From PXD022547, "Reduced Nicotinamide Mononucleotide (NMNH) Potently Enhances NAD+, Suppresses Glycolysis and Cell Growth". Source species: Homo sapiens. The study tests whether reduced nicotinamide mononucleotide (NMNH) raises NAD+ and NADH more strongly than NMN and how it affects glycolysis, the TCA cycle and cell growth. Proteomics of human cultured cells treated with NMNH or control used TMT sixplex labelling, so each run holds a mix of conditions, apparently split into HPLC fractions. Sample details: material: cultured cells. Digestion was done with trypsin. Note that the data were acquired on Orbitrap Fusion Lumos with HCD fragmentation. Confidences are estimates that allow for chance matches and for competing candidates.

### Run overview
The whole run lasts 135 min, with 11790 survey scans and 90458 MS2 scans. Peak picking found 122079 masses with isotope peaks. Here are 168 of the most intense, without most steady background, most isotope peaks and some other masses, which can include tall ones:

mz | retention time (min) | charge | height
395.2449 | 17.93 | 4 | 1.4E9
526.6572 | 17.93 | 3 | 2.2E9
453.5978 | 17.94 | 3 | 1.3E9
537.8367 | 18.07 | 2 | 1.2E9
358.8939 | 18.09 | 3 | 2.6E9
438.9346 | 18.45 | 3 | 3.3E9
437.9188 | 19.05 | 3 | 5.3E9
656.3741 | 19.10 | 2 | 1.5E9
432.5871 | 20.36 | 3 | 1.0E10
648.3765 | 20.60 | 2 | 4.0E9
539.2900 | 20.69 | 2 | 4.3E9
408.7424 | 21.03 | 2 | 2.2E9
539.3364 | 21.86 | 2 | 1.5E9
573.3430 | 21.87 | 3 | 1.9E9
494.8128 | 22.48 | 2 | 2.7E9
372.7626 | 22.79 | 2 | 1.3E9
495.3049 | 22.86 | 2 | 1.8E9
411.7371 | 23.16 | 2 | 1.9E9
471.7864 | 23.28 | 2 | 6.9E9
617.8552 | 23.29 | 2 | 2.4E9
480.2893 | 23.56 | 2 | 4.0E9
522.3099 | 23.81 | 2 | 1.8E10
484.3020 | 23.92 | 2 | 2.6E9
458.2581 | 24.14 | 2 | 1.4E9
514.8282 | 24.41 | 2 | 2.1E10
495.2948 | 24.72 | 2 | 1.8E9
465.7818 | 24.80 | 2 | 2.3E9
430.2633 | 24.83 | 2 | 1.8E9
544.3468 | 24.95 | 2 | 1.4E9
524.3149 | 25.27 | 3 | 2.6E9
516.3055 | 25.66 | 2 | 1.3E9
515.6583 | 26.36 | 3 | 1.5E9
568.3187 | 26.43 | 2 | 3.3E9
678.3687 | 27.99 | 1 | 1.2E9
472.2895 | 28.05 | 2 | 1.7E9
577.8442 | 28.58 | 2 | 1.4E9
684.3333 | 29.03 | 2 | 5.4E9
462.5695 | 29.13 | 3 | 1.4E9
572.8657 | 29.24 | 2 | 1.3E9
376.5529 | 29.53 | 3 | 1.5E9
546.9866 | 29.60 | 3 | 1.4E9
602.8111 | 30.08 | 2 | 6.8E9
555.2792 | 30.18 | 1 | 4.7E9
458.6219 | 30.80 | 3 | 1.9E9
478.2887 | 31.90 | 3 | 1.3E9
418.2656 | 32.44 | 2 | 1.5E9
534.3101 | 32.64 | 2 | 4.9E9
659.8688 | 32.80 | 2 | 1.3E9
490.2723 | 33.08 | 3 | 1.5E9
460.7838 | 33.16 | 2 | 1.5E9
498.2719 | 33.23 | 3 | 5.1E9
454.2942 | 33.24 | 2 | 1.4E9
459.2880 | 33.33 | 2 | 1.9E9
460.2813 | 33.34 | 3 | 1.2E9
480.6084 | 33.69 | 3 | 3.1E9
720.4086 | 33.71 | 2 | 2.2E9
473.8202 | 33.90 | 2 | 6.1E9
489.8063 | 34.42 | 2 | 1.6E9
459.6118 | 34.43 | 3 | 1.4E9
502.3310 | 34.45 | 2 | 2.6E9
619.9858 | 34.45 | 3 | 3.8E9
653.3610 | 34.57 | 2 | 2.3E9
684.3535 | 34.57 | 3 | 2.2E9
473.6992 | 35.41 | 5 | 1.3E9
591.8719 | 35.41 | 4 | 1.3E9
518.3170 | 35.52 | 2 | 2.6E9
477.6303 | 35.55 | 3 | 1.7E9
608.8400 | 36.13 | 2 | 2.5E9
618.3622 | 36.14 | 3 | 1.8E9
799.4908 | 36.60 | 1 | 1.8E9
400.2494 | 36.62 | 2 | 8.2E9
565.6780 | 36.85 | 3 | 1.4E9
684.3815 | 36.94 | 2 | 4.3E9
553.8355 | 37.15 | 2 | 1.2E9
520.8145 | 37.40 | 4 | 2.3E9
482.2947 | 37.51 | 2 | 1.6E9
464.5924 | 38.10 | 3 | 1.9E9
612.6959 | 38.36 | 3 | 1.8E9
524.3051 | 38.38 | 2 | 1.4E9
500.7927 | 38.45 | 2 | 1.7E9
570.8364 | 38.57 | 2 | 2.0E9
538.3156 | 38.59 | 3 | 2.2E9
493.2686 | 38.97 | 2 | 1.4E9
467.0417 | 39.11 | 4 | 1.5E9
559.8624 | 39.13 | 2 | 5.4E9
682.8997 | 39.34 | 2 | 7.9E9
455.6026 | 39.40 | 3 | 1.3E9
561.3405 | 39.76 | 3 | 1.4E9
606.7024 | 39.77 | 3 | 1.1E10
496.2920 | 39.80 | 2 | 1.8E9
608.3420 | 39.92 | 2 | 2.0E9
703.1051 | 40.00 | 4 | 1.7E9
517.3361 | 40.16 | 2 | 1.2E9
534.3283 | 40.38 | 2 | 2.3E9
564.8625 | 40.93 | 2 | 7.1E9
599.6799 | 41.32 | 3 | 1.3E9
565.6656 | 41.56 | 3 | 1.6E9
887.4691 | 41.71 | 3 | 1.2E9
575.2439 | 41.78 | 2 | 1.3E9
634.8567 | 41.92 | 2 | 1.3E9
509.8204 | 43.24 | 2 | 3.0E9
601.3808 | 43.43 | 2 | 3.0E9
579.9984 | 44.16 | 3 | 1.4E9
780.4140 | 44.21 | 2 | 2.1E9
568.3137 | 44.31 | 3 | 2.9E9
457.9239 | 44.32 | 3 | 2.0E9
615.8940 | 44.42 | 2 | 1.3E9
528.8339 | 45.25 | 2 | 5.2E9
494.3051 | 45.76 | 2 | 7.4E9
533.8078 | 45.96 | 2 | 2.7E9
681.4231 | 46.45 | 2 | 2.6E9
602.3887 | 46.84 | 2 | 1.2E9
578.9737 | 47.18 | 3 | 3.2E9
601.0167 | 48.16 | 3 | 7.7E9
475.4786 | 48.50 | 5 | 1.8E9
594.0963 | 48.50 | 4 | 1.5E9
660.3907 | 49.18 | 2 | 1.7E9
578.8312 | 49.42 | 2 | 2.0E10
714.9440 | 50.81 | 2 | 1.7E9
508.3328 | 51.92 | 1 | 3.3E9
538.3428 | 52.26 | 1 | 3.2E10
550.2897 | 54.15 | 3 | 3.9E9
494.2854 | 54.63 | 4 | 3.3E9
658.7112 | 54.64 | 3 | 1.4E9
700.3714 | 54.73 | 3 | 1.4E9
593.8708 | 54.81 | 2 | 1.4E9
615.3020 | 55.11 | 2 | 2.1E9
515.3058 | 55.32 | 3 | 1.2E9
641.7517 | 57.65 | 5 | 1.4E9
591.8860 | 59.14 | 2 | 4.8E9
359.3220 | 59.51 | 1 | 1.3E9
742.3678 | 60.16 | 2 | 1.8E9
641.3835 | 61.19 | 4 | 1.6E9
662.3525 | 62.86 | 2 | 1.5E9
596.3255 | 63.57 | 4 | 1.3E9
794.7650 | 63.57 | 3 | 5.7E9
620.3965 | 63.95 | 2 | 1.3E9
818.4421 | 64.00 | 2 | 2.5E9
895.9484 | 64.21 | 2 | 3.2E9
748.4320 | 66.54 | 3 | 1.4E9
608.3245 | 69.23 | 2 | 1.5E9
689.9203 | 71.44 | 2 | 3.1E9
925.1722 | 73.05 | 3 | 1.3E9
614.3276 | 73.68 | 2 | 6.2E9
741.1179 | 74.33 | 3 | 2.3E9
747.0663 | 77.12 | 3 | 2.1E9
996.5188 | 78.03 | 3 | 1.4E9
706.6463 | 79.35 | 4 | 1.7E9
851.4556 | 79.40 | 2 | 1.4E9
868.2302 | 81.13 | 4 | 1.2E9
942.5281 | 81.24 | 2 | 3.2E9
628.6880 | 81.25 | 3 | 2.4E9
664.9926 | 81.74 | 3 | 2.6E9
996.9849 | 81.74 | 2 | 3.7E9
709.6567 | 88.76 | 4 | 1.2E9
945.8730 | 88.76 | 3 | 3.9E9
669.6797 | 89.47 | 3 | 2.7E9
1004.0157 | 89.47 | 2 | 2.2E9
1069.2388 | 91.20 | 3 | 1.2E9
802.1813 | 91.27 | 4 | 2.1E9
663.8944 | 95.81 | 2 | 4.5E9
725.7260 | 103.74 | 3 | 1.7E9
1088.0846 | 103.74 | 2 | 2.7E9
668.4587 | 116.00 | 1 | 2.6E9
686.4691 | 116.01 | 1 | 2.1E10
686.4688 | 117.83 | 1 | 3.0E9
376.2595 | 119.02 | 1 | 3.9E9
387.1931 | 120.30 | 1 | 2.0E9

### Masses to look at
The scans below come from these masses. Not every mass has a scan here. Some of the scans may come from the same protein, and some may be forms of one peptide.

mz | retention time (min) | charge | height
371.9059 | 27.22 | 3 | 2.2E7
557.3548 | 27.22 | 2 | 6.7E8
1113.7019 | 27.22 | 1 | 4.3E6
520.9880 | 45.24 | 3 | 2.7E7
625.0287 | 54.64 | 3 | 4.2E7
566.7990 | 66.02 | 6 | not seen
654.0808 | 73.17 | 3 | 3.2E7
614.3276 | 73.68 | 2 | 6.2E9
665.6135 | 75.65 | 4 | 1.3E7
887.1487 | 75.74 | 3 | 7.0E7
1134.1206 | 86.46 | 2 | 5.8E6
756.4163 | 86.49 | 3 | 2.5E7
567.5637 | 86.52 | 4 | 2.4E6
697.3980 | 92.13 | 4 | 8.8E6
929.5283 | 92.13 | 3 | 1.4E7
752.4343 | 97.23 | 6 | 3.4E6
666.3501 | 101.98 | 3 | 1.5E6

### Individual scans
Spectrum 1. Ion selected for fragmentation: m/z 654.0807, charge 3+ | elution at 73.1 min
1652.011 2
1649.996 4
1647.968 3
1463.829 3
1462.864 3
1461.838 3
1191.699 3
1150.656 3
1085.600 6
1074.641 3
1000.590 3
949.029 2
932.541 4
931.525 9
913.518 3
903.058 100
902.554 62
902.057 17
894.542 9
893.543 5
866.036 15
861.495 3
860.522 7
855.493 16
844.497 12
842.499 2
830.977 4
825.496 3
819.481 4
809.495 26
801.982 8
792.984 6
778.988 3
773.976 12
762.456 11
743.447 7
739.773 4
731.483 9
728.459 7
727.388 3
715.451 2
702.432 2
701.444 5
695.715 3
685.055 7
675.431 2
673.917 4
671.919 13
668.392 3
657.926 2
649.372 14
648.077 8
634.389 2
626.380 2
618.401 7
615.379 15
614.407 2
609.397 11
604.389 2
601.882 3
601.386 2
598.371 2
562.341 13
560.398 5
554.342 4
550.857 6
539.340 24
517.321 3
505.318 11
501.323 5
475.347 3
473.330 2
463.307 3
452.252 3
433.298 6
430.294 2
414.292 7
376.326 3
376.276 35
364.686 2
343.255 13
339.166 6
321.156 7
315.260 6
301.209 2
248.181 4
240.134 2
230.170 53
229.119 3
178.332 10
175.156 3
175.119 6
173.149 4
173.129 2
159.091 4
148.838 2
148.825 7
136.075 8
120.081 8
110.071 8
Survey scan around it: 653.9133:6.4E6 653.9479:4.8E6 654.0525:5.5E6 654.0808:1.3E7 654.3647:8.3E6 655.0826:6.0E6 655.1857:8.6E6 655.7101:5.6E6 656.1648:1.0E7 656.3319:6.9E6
Ions assigned:
230.170: cleaved tag
376.276: y1
809.495: y10++
615.379: b7++
671.919: b8++
343.255: b1
773.976: y9++
505.318: y2
609.397: y6++
731.483: y4
648.077: prec-H2O+++
728.459: b9++
618.401: y3
414.292: b2
743.447: b5
860.522: y5
315.260: a1
792.984: b10++
550.857: b6++
501.323: b3
673.917: y7++
715.451: a5
614.407: b4
473.330: a3
Proposed sequence: [TMT6plex]-IASLEK[TMT6plex]ELLEK[TMT6plex] (99%)
From: U3 small nucleolar ribonucleoprotein protein MPP10 (MPHOSPH10, O00566)

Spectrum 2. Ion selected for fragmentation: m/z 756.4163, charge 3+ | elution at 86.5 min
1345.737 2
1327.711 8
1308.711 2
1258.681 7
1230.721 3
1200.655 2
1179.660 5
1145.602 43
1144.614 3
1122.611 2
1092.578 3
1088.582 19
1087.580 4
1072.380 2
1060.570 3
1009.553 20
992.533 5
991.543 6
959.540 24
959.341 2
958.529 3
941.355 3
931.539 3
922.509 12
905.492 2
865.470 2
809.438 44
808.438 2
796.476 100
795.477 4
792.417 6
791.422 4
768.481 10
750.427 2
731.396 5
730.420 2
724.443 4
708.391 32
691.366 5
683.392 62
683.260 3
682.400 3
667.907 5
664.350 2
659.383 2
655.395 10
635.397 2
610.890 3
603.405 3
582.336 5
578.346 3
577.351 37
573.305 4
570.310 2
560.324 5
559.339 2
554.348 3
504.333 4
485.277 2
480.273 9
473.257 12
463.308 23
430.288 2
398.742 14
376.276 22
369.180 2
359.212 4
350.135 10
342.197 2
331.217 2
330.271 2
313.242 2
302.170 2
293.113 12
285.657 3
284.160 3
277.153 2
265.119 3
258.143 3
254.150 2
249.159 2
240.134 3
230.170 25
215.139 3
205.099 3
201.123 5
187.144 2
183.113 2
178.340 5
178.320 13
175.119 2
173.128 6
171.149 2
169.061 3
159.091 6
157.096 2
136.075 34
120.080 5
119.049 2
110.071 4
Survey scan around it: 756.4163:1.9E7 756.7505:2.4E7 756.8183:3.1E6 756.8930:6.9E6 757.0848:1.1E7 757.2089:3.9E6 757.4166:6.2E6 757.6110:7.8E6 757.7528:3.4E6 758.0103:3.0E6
Ions assigned:
796.476: b6
683.392: b5
809.438: y5
1145.602: b9
577.351: y3
136.075: immonium Y
708.391: y4
230.170: cleaved tag
959.540: b7
463.308: y2
376.276: y1
1009.553: y7
1088.582: b8
293.113: int(YE)
473.257: b3
350.135: int(YEG)
655.395: a5
768.481: a6
1327.711: b11-H2O
1258.681: b10
792.417: y5-NH3
991.543: y7-H2O
173.128: int(IS-CO)
560.324: y3-NH3
201.123: int(IS)
691.366: y4-NH3
1179.660: y9
992.533: y7-NH3
359.212: b1
791.422: y5-H2O
258.143: int(GIS)
265.119: int(YE-CO)
240.134: int(GIS-H2O)
931.539: a7
284.160: int(SLT-H2O)
215.139: int(LT)
570.310: b4
277.153: int(LY)
302.170: int(SLT)
905.492: y6-NH3
249.159: int(LY-CO)
183.113: int(IS-H2O)
559.339: y3-H2O
1308.711: y10
187.144: int(LT-CO)
331.217: a1
Proposed sequence: [TMT6plex]-EGGPLLYEGISLTMNSK[TMT6plex] (99%)
From: Prolyl 3-hydroxylase 1 (P3H1, Q32P28)

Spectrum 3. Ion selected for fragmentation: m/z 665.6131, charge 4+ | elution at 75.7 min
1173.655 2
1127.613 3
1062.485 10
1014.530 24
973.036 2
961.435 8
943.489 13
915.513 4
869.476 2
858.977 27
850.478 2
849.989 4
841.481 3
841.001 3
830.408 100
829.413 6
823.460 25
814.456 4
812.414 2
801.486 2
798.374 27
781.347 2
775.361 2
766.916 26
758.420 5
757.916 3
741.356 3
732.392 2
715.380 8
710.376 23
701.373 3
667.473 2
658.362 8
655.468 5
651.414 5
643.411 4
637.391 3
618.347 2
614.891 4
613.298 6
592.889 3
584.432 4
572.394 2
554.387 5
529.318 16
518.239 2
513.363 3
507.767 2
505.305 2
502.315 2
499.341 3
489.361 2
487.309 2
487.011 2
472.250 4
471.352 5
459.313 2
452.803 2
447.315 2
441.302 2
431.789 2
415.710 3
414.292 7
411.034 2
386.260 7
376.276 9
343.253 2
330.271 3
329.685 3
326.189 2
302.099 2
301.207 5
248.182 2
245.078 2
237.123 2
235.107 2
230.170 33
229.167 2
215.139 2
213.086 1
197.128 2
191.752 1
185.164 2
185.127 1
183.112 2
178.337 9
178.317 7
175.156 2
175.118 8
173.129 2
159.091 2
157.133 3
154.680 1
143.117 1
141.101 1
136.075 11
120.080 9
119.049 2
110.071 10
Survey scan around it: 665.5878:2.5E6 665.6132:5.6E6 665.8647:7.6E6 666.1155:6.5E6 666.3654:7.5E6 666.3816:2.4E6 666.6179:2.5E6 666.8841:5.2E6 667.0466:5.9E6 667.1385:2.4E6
Ions assigned:
830.408: b6
230.170: cleaved tag
798.374: y7
858.977: y13++
766.916: y11++
823.460: y12++
1014.530: b8
710.376: y10++
529.318: b3
943.489: b7
136.075: immonium Y
1062.485: y9
715.380: b5
961.435: y8
175.118: y1
658.362: b4
414.292: b2
613.298: y5
554.387: int(LK[TMT6plex]T-H2O)
655.468: int(ALLK[TMT6plex])
301.207: b1
471.352: int(LK[TMT6plex])
915.513: y14++
814.456: y12-H2O++
584.432: int(LLK[TMT6plex])
1127.613: b9
741.356: y6
757.916: y11-H2O++
157.133: int(IA-CO)
701.373: y10-H2O++
841.001: b12-H2O++
973.036: y15++
781.347: y7-NH3
441.302: int(K[TMT6plex]T-H2O)
302.099: int(DEG)
572.394: int(LK[TMT6plex]T)
459.313: int(K[TMT6plex]T)
245.078: int(DE)
185.127: int(IA)
Proposed sequence: [TMT6plex]-ALDEGDIALLK[TMT6plex]TYGQSTYSR (99%)
From: 26S proteasome regulatory subunit 7 (PSMC2, P35998)

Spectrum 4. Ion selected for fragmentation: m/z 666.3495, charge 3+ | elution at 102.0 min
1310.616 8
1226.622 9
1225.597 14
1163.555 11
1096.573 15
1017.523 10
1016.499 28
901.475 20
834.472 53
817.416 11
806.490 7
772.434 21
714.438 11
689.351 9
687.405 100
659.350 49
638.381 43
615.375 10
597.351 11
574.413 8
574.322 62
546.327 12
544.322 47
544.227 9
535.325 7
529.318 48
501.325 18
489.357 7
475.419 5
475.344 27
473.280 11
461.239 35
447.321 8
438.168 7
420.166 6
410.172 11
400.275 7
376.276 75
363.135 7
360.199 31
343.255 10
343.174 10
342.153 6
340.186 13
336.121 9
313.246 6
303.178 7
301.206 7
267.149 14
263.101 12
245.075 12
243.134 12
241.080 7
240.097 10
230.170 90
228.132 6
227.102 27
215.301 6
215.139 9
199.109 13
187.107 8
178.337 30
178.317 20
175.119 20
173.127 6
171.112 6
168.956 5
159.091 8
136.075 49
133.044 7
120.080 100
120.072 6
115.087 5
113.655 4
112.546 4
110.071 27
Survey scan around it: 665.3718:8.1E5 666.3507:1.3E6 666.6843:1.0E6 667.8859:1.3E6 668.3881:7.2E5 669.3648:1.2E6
Ions assigned:
687.405: b4
120.080: immonium F
230.170: cleaved tag
574.322: b3
834.472: b5
659.350: y7
544.322: y6
461.239: b2
360.199: y4
1016.499: y10
772.434: y8
175.119: y1
901.475: y9
1096.573: b7
1225.597: b8
546.327: a3
263.101: int(FD)
245.075: int(DE)
243.134: int(EI)
473.280: y5
410.172: int(FFD)
1163.555: y11
343.174: y4-NH3
215.139: int(EI-CO)
1310.616: y12
133.044: immonium C(cam)
301.206: b1
303.178: y3
171.112: int(IG)
228.132: int(IGG)
Proposed sequence: [TMT6plex]-AC[Carbamidomethyl]LIFFDEIDAIGGAR (99%)
From: 26S proteasome regulatory subunit 7 (PSMC2, P35998)

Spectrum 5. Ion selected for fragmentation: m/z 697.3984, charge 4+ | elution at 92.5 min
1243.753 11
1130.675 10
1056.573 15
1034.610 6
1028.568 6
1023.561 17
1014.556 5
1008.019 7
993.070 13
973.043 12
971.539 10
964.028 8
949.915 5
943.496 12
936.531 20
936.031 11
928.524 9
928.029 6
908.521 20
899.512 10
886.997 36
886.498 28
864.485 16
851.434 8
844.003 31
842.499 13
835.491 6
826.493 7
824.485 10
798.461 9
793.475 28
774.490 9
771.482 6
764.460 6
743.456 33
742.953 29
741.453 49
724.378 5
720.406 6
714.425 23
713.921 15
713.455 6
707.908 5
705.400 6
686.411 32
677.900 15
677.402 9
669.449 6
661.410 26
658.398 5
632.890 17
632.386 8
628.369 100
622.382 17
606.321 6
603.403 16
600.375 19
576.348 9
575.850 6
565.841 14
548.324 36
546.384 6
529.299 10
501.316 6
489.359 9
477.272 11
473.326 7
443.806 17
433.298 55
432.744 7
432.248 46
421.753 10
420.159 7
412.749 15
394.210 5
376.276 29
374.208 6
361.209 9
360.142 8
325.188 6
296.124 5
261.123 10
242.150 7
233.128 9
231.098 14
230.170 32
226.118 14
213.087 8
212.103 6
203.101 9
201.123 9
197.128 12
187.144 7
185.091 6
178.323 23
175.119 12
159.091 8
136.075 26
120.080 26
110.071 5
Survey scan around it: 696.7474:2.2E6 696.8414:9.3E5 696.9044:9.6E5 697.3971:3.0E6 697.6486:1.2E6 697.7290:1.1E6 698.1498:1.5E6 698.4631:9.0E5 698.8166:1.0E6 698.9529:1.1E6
Ions assigned:
628.369: b4
741.453: b5
432.248: b2
743.456: y10++ isotope
686.411: y9++
230.170: cleaved tag
844.003: y12++
742.953: y10++
793.475: y11++
908.521: y13++
600.375: a4
443.806: y5++
1023.561: y15++
622.382: y8++
677.900: y9-NH3++
565.841: y7++
842.499: b6
973.043: y14++
175.119: y1
1243.753: y8
971.539: b7
824.485: b6-H2O
1130.675: y7
529.299: b3
899.512: y13-H2O++
677.402: y9-H2O++
361.209: b1
360.142: int(TEE)
964.028: y14-H2O++
713.455: a5
720.406: y16+++
835.491: y12-NH3++
501.316: y6++
1014.556: y15-H2O++
Proposed sequence: [TMT6plex]-MAPVITEETTLQLEDIIK[TMT6plex]QR (99%)
From: U3 small nucleolar ribonucleoprotein protein MPP10 (MPHOSPH10, O00566)

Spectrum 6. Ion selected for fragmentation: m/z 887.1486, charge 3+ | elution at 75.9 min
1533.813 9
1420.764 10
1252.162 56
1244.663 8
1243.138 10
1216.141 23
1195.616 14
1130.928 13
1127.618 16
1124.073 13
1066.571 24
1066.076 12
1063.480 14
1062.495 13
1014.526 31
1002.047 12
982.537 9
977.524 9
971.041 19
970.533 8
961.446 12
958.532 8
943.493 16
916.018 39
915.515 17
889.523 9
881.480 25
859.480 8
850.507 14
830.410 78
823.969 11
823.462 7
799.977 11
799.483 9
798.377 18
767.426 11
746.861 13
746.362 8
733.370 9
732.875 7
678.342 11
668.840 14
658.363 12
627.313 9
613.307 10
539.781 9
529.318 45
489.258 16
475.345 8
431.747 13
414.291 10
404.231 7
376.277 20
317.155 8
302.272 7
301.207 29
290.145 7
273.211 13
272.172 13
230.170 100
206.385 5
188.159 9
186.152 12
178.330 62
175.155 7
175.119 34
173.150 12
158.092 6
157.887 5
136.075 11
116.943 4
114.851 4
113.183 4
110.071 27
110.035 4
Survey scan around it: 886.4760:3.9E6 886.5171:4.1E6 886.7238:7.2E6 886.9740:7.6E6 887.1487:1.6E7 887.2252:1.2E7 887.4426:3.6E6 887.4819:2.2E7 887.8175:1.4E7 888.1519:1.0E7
Same neutral mass as scan 3, at another charge and at about the same time. Recurring here: that scan's b8, b9, y1, y7, y8, y9, y12++ and y14++.
Ions assigned:
230.170: cleaved tag
830.410: b6
529.318: b3
175.119: y1
1014.526: b8
301.207: b1
881.480: prec-NH3+++
1066.571: y17++ isotope
798.377: y7
915.515: y14++
943.493: b7
1127.618: b9
273.211: a1
1062.495: y9
961.446: y8
1066.076: y17++
658.363: b4
136.075: immonium Y
823.969: y12++ isotope
414.291: b2
799.483: b11++
823.462: y12++
158.092: y1-NH3
Proposed sequence: [TMT6plex]-ALDEGDIALLK[TMT6plex]TYGQSTYSR (99%)
From: 26S proteasome regulatory subunit 7 (PSMC2, P35998)

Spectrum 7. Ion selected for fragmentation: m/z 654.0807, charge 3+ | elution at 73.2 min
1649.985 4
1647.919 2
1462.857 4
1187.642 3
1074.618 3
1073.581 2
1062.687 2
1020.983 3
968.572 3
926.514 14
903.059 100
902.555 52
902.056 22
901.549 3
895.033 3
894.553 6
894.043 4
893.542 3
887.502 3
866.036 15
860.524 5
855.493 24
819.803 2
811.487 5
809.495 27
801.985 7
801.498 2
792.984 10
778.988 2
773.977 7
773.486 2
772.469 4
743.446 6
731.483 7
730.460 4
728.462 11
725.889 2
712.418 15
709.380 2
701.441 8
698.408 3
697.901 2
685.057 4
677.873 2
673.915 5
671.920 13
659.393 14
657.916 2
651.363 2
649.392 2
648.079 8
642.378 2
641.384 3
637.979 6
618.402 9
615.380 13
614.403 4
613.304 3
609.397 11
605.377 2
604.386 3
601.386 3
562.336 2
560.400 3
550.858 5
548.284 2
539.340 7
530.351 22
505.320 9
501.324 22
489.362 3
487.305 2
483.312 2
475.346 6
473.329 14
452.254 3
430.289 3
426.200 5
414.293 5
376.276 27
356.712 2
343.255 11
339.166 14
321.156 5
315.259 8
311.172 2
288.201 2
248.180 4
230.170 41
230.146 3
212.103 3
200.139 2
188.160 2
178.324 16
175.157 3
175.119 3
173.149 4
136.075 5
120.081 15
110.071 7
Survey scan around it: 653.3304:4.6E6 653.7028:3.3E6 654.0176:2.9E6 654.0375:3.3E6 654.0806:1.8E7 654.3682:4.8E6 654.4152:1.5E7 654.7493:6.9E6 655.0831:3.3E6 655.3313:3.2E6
The same precursor as scan 1 and at about the same time. Recurring here: that scan's y2, y3, y4, y5, y6++, y7++, y9++ and y10++.
Ions assigned:
230.170: cleaved tag
809.495: y10++
376.276: y1
501.324: b3
473.329: a3
671.920: b8++
615.380: b7++
609.397: y6++
343.255: b1
728.462: b9++
792.984: b10++
505.320: y2
618.402: y3
315.259: a1
648.079: prec-H2O+++
731.483: y4
773.977: y9++
743.446: b5
414.293: b2
673.915: y7++
860.524: y5
550.858: b6++
730.460: y8++
614.403: b4
487.305: y2-H2O
483.312: b3-H2O
Proposed sequence: [TMT6plex]-IASLEK[TMT6plex]ELLEK[TMT6plex] (99%)
From: U3 small nucleolar ribonucleoprotein protein MPP10 (MPHOSPH10, O00566)
Probably mixed in: [TMT6plex]-ISAPNVDFNLEGPK[TMT6plex] (3+), giving b2 430.289, y3 530.351, y4 659.393, b5 712.418, b6 811.487, b7 926.514, b8 1073.581

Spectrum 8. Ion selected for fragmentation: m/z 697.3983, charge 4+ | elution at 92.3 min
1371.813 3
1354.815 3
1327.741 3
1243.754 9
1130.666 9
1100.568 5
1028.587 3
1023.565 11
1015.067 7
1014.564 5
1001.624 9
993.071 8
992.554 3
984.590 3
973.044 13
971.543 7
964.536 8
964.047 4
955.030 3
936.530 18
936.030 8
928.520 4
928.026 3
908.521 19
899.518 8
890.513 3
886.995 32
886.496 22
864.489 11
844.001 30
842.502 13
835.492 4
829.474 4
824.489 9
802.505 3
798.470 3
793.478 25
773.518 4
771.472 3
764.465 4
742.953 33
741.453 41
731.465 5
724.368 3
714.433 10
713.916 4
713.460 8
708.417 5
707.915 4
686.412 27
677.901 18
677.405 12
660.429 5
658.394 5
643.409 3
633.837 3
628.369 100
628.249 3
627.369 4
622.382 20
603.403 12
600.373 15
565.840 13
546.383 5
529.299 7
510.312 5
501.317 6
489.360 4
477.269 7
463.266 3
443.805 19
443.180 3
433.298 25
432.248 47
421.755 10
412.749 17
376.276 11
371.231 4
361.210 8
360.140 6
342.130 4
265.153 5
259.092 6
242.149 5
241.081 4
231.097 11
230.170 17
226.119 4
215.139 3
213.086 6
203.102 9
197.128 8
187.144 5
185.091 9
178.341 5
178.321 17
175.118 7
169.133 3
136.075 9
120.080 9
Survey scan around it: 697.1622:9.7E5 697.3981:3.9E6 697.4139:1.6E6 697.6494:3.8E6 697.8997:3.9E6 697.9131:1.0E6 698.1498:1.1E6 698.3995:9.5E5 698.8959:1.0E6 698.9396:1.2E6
Same precursor as scan 5 and at about the same time. Shared peaks include scan 5's y8++, y9++, y10++, y11++, y12++, y13++, y14++ and y15++.
Ions assigned:
628.369: b4
432.248: b2
741.453: b5
742.953: y10++
844.001: y12++
686.412: y9++
793.478: y11++
622.382: y8++
908.521: y13++
443.805: y5++
677.901: y9-NH3++
230.170: cleaved tag
600.373: a4
842.502: b6
973.044: y14++
565.840: y7++
677.405: y9-H2O++
231.097: int(TE)
1023.565: y15++
824.489: b6-H2O
203.102: int(TT)
1130.666: y7
1243.754: y8
185.091: int(TT-H2O)
1001.624: y6
197.128: int(PV)
713.460: a5
899.518: y13-H2O++
361.210: b1
964.536: y14-NH3++
175.118: y1
1015.067: y15-H2O++ isotope
529.299: b3
971.543: b7
213.086: int(TE-H2O)
360.140: int(TEE)
501.317: y6++
259.092: int(EE)
1014.564: y15-H2O++
242.149: int(LQ)
187.144: int(IT-CO)
660.429: y3
773.518: y4
342.130: int(TEE-H2O)
835.492: y12-NH3++
241.081: int(EE-H2O)
643.409: y3-NH3
1371.813: y9
169.133: int(PV-CO)
215.139: int(IT)
Proposed sequence: [TMT6plex]-MAPVITEETTLQLEDIIK[TMT6plex]QR (99%)
From: U3 small nucleolar ribonucleoprotein protein MPP10 (MPHOSPH10, O00566)

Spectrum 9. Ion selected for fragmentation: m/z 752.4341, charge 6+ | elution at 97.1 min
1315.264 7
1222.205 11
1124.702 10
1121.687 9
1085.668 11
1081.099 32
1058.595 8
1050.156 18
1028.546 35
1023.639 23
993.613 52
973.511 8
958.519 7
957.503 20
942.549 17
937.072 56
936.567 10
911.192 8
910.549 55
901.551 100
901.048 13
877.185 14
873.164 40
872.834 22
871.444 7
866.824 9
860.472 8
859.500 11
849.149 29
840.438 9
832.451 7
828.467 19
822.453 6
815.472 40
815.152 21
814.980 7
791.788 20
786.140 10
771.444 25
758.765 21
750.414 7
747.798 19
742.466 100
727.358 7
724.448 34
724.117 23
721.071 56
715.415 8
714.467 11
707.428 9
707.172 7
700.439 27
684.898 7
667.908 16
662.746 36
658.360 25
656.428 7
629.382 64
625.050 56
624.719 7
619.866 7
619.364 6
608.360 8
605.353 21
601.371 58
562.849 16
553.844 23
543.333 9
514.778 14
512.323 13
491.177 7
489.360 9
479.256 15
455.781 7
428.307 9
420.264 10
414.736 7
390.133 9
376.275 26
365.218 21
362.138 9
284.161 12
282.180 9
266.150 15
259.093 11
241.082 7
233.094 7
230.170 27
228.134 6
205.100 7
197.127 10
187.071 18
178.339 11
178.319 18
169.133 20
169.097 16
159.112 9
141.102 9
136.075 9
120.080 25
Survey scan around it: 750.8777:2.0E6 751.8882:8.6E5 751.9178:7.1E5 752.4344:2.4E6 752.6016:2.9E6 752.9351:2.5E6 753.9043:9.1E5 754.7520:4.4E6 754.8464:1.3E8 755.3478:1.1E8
Ions assigned:
901.551: y9++
742.466: b5
629.382: b4
601.371: y9+++
625.050: y10+++
937.072: y10++
910.549: b7
993.613: y11++
662.746: y11+++
724.448: y13+++ isotope
230.170: cleaved tag
700.439: y12+++
376.275: y1
724.117: y13+++
1023.639: b8
815.152: y16+++
169.133: int(PV-CO)
747.798: y14+++
187.071: int(DA)
1050.156: y12++
942.549: y20+++
169.097: int(PA)
266.150: int(PVS-H2O)
877.185: y18+++
284.161: int(PVS)
259.093: int(EE)
714.467: a5
1085.668: y13++
197.127: int(PV)
786.140: y15+++
141.102: int(PA-CO)
390.133: int(MEE)
282.180: int(LPA)
428.307: b2
362.138: int(TME)
205.100: int(TM-CO)
491.177: int(TMEE)
1315.264: y18++
233.094: int(TM)
241.082: int(EE-H2O)
228.134: int(NL)
Proposed sequence: [TMT6plex]-VVSNLPAITMEEVAPVSVSDAALLAPEEIK[TMT6plex]EK[TMT6plex]NK[TMT6plex] picked at isotope +1 (99%)
From: U3 small nucleolar ribonucleoprotein protein MPP10 (MPHOSPH10, O00566)

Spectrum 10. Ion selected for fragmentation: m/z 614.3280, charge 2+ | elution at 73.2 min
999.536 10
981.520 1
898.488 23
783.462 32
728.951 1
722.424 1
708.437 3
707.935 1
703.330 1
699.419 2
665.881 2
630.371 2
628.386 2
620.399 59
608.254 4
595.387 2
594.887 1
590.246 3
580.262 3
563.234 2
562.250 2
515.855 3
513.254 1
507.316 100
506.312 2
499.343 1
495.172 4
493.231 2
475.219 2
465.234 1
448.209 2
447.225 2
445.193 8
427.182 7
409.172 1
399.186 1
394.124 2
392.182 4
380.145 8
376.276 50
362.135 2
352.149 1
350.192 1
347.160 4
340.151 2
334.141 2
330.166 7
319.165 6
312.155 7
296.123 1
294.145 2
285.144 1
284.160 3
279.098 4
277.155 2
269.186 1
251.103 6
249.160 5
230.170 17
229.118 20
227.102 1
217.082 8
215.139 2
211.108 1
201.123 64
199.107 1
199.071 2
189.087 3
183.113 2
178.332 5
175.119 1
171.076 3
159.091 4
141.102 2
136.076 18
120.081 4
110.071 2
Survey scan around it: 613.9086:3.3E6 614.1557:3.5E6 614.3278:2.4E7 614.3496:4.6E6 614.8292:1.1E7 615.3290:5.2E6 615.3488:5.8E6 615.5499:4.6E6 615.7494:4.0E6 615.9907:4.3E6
Ions assigned: no assignments
Proposed sequence: unknown

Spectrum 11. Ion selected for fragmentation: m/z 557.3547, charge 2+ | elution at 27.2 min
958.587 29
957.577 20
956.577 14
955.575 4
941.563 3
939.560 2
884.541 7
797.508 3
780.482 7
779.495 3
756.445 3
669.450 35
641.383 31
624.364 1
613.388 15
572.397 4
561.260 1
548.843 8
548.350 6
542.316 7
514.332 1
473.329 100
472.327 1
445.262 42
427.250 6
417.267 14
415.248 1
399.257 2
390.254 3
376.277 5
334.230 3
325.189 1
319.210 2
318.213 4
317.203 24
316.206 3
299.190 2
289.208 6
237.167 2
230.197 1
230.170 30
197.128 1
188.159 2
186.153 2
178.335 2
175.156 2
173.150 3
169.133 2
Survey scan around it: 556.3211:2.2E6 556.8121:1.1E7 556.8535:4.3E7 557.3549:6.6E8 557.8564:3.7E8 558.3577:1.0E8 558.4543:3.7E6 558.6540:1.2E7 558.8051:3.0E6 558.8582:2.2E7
Ions assigned:
473.329: y2
445.262: b3
669.450: y4
641.383: b5
230.170: cleaved tag
613.388: a5
417.267: a3
548.843: prec-NH3++
542.316: b4
427.250: b3-H2O
548.350: prec-H2O++
376.277: y1
572.397: y3
169.133: int(PV-CO)
197.128: int(PV)
Proposed sequence: [TMT6plex]-GASPVPK[TMT6plex] (85%); else another sequence or form (15%)
From: Adenomatous polyposis coli protein 2 (APC2, O95996)

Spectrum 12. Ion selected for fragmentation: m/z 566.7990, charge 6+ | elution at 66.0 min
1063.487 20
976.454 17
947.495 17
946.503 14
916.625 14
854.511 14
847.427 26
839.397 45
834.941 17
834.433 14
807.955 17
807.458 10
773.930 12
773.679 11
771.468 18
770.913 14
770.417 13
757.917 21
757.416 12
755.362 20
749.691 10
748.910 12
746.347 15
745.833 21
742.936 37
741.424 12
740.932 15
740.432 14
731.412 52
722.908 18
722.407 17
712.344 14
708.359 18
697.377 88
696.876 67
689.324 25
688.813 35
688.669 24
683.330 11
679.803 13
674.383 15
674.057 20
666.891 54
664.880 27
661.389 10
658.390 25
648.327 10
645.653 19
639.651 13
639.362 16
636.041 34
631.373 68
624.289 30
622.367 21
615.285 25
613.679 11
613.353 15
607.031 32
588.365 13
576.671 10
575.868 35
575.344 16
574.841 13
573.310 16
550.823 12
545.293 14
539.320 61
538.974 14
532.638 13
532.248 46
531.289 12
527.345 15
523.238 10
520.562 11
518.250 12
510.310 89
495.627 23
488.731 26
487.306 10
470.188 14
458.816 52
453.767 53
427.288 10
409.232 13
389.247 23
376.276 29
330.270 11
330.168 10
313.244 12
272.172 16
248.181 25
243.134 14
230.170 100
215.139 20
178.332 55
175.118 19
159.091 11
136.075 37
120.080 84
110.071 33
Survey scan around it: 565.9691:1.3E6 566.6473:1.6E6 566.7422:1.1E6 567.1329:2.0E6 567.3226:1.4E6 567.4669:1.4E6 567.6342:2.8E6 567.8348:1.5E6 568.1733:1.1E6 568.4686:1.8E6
Ions assigned:
230.170: cleaved tag
510.310: y8++
631.373: y10++
666.891: y11++
453.767: y7++
731.412: y12++
532.248: b6++
839.397: b4
136.075: immonium Y
688.813: b9++
636.041: y14+++
110.071: immonium H
607.031: y13+++
624.289: b8++
488.731: b5++
615.285: b8-H2O++
688.669: b13+++
389.247: y6++
745.833: b10++
622.367: y10-H2O++
1063.487: b6
755.362: b15+++
215.139: int(EI-CO)
674.057: y15+++
645.653: b12+++
175.118: y1
708.359: b3
722.908: y12-H2O++ isotope
976.454: b5
722.407: y12-H2O++
272.172: y2
545.293: b2
712.344: b14+++
243.134: int(EI)
409.232: y3
679.803: b9-H2O++
159.091: immonium W
661.389: y5-NH3
523.238: b6-H2O++
487.306: int(K[TMT6plex]E)
Proposed sequence: [TMT6plex]-WEYMHSPSENSK[TMT6plex]EAEILEVLRHPR (99%)
From: Oxygen-dependent coproporphyrinogen-III oxidase, mitochondrial (CPOX, P36551)

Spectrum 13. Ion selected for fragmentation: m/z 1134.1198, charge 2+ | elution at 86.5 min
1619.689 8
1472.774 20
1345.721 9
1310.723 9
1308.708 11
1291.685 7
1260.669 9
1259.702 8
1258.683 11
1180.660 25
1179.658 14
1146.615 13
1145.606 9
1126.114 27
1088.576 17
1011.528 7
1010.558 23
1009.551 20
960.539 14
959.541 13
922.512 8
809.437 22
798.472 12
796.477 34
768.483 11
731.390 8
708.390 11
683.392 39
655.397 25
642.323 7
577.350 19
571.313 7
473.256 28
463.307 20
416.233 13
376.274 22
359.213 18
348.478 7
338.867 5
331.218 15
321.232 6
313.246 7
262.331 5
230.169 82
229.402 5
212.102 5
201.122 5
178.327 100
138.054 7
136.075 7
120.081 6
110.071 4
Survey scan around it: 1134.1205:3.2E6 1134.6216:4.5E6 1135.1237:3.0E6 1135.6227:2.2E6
Same neutral mass as scan 2, in a different charge state and at about the same time. The peaks in common include scan 2's y1, y2, y3, y4, y5, y7, y9 and y10.
Ions assigned:
230.169: cleaved tag
683.392: b5
796.477: b6
473.256: b3
655.397: a5
1010.558: y7 isotope
809.437: y5
376.274: y1
463.307: y2
1009.551: y7
577.350: y3
359.213: b1
1088.576: b8
331.218: a1
1179.658: y9
960.539: b7 isotope
959.541: b7
416.233: b2
768.483: a6
708.390: y4
1308.708: y10
1258.683: b10
1145.606: b9
1345.721: b11
922.512: y6
1291.685: y10-NH3
136.075: immonium Y
212.102: int(GGP)
201.122: int(IS)
Proposed sequence: [TMT6plex]-EGGPLLYEGISLTMNSK[TMT6plex] (99%)
From: Prolyl 3-hydroxylase 1 (P3H1, Q32P28)

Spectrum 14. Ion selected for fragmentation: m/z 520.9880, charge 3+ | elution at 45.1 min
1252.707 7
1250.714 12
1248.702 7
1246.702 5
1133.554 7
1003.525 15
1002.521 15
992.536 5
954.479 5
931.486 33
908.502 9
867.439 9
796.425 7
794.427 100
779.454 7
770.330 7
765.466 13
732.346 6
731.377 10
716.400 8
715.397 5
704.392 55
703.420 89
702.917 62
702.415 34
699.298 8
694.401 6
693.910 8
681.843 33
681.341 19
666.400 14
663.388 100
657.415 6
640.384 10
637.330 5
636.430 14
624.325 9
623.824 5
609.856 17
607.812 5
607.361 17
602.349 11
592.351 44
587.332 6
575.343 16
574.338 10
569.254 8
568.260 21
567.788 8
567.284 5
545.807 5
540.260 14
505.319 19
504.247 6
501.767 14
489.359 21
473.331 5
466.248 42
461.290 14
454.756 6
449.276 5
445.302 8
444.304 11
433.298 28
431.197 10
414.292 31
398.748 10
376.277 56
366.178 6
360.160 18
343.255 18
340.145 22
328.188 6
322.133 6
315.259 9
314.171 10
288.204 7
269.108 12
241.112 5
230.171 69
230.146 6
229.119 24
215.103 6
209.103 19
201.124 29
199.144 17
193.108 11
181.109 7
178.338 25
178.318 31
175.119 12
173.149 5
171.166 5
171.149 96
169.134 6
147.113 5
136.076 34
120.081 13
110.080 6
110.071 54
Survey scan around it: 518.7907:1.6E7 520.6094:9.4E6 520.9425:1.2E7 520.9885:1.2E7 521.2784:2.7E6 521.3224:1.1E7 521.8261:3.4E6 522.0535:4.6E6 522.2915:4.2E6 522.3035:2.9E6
Ions assigned:
230.171: cleaved tag
376.277: y1
414.292: b2
489.359: y2
343.255: b1
609.856: y8++
461.290: y5++
636.430: y3
120.081: immonium F
765.466: y4
574.338: y7++
640.384: b4
398.748: b5++
908.502: b6-NH3
315.259: a1
779.454: b5-NH3
454.756: b6-NH3++
Proposed sequence: [TMT6plex]-LAPEREFIK[TMT6plex] (90%)
From: Phosphatidylinositol 4-kinase beta (PI4KB, Q9UBF8)

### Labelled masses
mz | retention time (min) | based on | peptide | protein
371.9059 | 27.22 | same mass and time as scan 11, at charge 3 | [TMT6plex]-GASPVPK[TMT6plex] | APC2
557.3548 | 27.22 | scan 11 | [TMT6plex]-GASPVPK[TMT6plex] | APC2
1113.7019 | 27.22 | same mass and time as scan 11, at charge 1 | [TMT6plex]-GASPVPK[TMT6plex] | APC2
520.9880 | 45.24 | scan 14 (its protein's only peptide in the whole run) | [TMT6plex]-LAPEREFIK[TMT6plex] | PI4KB (rests on one peptide)
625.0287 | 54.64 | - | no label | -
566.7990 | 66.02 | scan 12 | [TMT6plex]-WEYMHSPSENSK[TMT6plex]EAEILEVLRHPR | CPOX
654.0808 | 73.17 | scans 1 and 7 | [TMT6plex]-IASLEK[TMT6plex]ELLEK[TMT6plex] | MPHOSPH10
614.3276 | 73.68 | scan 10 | no label | -
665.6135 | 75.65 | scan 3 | [TMT6plex]-ALDEGDIALLK[TMT6plex]TYGQSTYSR | PSMC2
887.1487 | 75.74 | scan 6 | [TMT6plex]-ALDEGDIALLK[TMT6plex]TYGQSTYSR | PSMC2
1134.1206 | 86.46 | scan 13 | [TMT6plex]-EGGPLLYEGISLTMNSK[TMT6plex] | P3H1
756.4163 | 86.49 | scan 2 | [TMT6plex]-EGGPLLYEGISLTMNSK[TMT6plex] | P3H1
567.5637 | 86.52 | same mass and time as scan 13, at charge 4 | [TMT6plex]-EGGPLLYEGISLTMNSK[TMT6plex] | P3H1
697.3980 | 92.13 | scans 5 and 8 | [TMT6plex]-MAPVITEETTLQLEDIIK[TMT6plex]QR | MPHOSPH10
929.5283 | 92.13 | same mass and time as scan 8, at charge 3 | [TMT6plex]-MAPVITEETTLQLEDIIK[TMT6plex]QR | MPHOSPH10
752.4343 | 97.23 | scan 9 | [TMT6plex]-VVSNLPAITMEEVAPVSVSDAALLAPEEIK[TMT6plex]EK[TMT6plex]NK[TMT6plex] picked at isotope +1 | MPHOSPH10
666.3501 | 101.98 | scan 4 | [TMT6plex]-AC[Carbamidomethyl]LIFFDEIDAIGGAR | PSMC2

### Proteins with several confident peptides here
- Scans 1, 5, 7, 8 and 9: 3 peptides of U3 small nucleolar ribonucleoprotein protein MPP10 (MPHOSPH10, O00566). These scans cover residues 371-381, 413-432 and 526-559 of its 681 residues.
- Scans 3, 4 and 6: 2 peptides of 26S proteasome regulatory subunit 7 (PSMC2, P35998). These scans cover residues 24-43 and 269-284 of its 433 residues.